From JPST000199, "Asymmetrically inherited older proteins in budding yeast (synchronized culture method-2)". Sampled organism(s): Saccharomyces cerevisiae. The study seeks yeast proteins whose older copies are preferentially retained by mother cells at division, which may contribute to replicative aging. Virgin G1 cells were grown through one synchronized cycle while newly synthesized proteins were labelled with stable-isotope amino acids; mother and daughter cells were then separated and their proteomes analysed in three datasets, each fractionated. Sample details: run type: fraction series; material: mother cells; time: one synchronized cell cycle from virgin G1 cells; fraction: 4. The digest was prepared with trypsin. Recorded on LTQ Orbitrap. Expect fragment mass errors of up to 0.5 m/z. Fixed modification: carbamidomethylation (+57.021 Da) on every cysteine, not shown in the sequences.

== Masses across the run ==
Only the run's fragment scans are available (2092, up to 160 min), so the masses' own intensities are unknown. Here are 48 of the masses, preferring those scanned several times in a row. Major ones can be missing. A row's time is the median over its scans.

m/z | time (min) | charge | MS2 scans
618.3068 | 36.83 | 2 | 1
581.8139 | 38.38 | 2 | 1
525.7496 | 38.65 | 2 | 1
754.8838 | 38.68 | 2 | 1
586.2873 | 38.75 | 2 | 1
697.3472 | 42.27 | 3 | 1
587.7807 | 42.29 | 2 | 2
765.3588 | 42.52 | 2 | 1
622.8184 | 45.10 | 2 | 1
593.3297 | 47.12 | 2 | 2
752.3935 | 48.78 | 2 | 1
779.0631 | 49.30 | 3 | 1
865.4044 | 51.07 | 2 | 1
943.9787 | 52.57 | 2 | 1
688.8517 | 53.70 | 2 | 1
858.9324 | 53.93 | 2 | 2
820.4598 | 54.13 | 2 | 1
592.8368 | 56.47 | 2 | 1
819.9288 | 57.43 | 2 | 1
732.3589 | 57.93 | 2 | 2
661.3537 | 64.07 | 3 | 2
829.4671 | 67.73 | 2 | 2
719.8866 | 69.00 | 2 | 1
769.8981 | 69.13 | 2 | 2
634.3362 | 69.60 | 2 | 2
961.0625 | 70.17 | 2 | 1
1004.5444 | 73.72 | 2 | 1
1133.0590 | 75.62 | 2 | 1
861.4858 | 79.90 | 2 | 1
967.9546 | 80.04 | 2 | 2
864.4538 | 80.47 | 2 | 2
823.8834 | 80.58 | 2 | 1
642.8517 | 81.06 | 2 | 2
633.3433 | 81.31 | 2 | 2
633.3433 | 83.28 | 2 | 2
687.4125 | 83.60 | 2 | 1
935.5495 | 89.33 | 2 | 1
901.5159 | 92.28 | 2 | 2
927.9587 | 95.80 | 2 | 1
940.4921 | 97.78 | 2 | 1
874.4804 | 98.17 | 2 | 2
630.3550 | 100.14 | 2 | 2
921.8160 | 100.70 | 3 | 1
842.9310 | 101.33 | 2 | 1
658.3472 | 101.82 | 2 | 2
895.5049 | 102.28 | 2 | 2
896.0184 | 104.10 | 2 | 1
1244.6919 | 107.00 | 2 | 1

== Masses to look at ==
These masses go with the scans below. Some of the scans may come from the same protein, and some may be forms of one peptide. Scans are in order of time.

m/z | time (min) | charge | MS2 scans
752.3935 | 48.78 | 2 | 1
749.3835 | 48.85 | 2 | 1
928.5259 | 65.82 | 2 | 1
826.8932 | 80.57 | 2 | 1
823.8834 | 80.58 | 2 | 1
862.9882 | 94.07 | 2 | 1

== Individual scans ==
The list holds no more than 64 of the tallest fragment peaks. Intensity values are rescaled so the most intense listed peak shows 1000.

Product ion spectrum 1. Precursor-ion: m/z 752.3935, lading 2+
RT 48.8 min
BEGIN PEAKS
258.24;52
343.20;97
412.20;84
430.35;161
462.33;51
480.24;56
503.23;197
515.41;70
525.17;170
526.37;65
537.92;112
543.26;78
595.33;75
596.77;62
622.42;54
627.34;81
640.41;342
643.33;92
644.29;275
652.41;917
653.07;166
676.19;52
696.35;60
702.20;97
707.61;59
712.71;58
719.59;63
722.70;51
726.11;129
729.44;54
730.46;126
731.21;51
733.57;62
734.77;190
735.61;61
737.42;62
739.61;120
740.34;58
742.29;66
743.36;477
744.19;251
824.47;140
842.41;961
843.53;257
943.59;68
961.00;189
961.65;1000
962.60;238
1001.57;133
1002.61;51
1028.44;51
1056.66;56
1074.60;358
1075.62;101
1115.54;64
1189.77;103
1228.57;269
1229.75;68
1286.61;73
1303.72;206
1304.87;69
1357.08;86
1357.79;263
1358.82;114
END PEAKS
Fragment ions: 412.20 = b(4)-H2O; 430.35 = b(4); 515.41 = a(5); 525.17 = b(5)-H2O; 537.92 = y(9)^2; 543.26 = b(5); 595.33 = y(10)^2; 652.41 = y(11)^2; 702.20 = y(12)^2; 943.59 = y(8)-H2O; 961.65 = y(8); 962.60 = y(8) 13C; 1056.66 = y(9)-H2O; 1074.60 = y(9); 1075.62 = y(9) 13C; 1189.77 = y(10); 1286.61 = y(11)-NH3; 1303.72 = y(11); 1304.87 = y(11) 13C
Candidate peptides:
  TVNDILSDHNIEK[Label:13C(6)] | 99%
Source protein: D-3-phosphoglycerate dehydrogenase 2 (SER33, P40510)

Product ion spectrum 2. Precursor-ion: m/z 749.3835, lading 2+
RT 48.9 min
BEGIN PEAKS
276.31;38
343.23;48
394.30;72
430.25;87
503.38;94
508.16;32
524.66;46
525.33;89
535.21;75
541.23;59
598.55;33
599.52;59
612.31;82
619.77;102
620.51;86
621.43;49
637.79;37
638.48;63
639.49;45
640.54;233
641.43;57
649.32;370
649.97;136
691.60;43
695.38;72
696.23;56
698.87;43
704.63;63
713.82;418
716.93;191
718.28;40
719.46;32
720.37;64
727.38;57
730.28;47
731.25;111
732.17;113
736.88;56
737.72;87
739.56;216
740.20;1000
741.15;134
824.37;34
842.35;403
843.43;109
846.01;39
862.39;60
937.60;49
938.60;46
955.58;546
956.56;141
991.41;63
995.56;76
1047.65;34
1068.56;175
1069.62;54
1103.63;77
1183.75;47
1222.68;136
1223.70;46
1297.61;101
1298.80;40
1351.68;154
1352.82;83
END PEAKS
Against scan 1, the neutral mass is about 6.02 Da lighter. Shared peaks include scan 1's b(4). Shifted by that mass, divided by the ion's charge: that scan's y(8) to 955.58, y(9) to 1068.56, y(10) to 1183.75, y(11) to 1297.61, y(11)^2 to 649.32.
Fragment ions: 276.31 = y(2); 430.25 = b(4); 503.38 = y(4); 525.33 = b(5)-H2O; 638.48 = b(6)-H2O; 640.54 = y(5) or y(11)-H2O^2; 649.32 = y(11)^2; 698.87 = y(12)^2; 740.20 = p-H2O^2; 824.37 = y(7)-H2O; 842.35 = y(7); 843.43 = y(7) 13C; 937.60 = y(8)-H2O; 955.58 = y(8); 956.56 = y(8) 13C; 995.56 = b(9); 1068.56 = y(9); 1069.62 = y(9) 13C; 1183.75 = y(10); 1222.68 = b(11); 1223.70 = b(11) 13C; 1297.61 = y(11); 1298.80 = y(11) 13C; 1351.68 = b(12); 1352.82 = b(12) 13C
Candidate peptides:
  TVNDILSDHNIEK | 99%
Source protein: D-3-phosphoglycerate dehydrogenase 2 (SER33, P40510)

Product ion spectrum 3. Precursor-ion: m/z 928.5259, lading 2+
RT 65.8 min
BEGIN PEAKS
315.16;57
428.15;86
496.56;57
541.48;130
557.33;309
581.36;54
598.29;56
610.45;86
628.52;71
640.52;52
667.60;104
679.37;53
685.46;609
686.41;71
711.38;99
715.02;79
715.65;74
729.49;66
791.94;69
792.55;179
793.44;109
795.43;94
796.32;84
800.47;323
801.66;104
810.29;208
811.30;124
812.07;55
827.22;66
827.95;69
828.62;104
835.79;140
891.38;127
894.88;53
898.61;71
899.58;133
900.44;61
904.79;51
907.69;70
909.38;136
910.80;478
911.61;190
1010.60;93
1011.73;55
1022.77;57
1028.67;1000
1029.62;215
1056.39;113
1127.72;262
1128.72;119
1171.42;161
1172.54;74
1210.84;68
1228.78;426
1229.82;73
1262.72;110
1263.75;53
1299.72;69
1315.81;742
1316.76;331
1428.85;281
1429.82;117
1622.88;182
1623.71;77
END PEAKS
Fragment ions: 315.16 = b(3); 428.15 = b(4); 541.48 = b(5); 557.33 = y(5); 610.45 = b(6)-H2O; 628.52 = b(6); 667.60 = y(6)-H2O; 685.46 = y(6); 686.41 = y(6) 13C; 711.38 = b(7)-H2O; 715.02 = y(13)^2; 729.49 = b(7); 800.47 = y(7); 801.66 = y(7) 13C; 810.29 = b(8)-H2O; 811.30 = b(8)-H2O 13C; 828.62 = b(8); 835.79 = y(15)^2; 899.58 = a(9); 909.38 = b(9)-H2O; 1010.60 = y(9)-H2O; 1028.67 = y(9); 1029.62 = y(9) 13C; 1056.39 = b(10); 1127.72 = y(10); 1128.72 = y(10) 13C; 1171.42 = b(11); 1172.54 = b(11) 13C; 1210.84 = y(11)-H2O; 1228.78 = y(11); 1229.82 = y(11) 13C; 1299.72 = b(12); 1315.81 = y(12); 1316.76 = y(12) 13C; 1428.85 = y(13); 1429.82 = y(13) 13C; 1622.88 = b(15); 1623.71 = b(15) 13C
Candidate peptides:
  GEQILSTVVEDKPLLSK | 99%
Source protein: Small nuclear ribonucleoprotein-associated protein B (SMB1, P40018)

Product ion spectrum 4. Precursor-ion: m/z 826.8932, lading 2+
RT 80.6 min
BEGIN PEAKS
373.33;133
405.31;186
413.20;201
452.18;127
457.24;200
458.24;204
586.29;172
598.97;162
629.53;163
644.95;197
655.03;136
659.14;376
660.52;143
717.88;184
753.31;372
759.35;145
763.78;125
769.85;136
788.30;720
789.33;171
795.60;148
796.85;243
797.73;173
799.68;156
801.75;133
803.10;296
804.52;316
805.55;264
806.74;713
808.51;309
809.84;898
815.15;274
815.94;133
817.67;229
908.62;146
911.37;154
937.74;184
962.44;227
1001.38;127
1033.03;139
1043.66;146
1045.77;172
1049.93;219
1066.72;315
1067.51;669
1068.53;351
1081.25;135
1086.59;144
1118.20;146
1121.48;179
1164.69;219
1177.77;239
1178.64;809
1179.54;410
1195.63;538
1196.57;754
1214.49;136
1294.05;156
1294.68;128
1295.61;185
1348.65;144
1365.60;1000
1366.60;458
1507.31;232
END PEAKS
Fragment ions: 458.24 = b(4); 586.29 = b(5); 1067.51 = y(8); 1068.53 = y(8) 13C; 1195.63 = y(9); 1294.68 = y(10); 1348.65 = y(11)-NH3; 1365.60 = y(11); 1366.60 = y(11) 13C
Candidate peptides:
  WTAVQCLESDYFK[Label:13C(6)] | 45%
Source protein: Serine/threonine-protein kinase KIN28 (KIN28, P06242), if the peptide is right

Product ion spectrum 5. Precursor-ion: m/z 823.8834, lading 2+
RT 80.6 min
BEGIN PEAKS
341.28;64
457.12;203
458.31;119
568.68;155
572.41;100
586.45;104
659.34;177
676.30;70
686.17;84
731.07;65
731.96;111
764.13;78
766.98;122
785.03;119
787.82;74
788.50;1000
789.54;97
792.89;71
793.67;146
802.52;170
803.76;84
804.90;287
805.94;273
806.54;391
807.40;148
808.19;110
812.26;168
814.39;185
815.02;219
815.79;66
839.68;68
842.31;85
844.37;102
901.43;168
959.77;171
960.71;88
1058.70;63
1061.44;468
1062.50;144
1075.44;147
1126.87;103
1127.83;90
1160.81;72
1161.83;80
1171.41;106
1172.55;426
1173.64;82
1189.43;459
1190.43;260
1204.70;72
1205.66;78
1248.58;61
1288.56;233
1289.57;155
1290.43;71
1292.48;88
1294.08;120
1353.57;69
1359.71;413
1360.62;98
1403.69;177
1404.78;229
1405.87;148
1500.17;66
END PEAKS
Fragment ions: 341.28 = b(3)-H2O; 457.12 = y(3); 572.41 = y(4); 586.45 = b(5) or y(9)-H2O^2; 659.34 = y(5); 731.07 = y(12)^2; 788.50 = y(6); 789.54 = y(6) 13C; 815.02 = p-H2O^2; 842.31 = b(7)-NH3; 901.43 = y(7); 1061.44 = y(8); 1062.50 = y(8) 13C; 1075.44 = b(9); 1171.41 = y(9)-H2O; 1172.55 = b(10)-H2O or y(9)-NH3; 1189.43 = y(9); 1288.56 = y(10); 1289.57 = y(10) 13C; 1353.57 = b(11); 1359.71 = y(11); 1360.62 = y(11) 13C
Candidate peptides:
  WTAVQCLESDYFK | 99%
Source protein: Serine/threonine-protein kinase KIN28 (KIN28, P06242)

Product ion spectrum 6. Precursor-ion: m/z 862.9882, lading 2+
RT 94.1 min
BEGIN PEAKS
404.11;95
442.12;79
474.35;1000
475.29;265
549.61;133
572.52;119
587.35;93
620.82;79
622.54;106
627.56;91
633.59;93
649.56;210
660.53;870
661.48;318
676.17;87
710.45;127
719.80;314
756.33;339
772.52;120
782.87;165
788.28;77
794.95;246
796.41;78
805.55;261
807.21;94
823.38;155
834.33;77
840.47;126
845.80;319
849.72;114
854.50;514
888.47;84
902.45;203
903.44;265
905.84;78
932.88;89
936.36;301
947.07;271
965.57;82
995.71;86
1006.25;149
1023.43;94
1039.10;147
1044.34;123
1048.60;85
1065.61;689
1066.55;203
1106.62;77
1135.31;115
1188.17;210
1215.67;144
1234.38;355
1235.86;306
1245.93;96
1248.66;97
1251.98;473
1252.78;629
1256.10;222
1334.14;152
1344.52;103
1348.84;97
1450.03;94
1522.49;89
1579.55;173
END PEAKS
Fragment ions: 660.53 = b(5); 661.48 = b(5) 13C; 710.45 = y(7); 772.52 = b(6)-NH3; 796.41 = y(14)-H2O^2; 805.55 = y(14)^2 or y(8)-H2O; 823.38 = y(8); 902.45 = b(7); 936.36 = y(9); 1065.61 = y(10); 1066.55 = y(10) 13C; 1235.86 = b(10); 1450.03 = b(12)
Candidate peptides:
  DTR[Label:13C(6)]FK[Label:13C(6)]ELLGYTLVSA | 99%
Source protein: Vacuolar basic amino acid transporter VSB1 (VSB1, P53273)

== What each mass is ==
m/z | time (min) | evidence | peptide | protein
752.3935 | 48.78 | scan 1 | TVNDILSDHNIEK[Label:13C(6)] | SER33
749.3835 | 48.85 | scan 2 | TVNDILSDHNIEK | SER33
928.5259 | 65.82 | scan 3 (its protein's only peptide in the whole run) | GEQILSTVVEDKPLLSK | SMB1 (rests on one peptide)
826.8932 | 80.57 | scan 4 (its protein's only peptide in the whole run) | WTAVQCLESDYFK[Label:13C(6)] (only a guess) | KIN28, if the peptide is right (rests on one peptide)
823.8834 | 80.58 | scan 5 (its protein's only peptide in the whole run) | WTAVQCLESDYFK | KIN28 (rests on one peptide)
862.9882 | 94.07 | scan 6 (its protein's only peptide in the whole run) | DTR[Label:13C(6)]FK[Label:13C(6)]ELLGYTLVSA | VSB1 (rests on one peptide)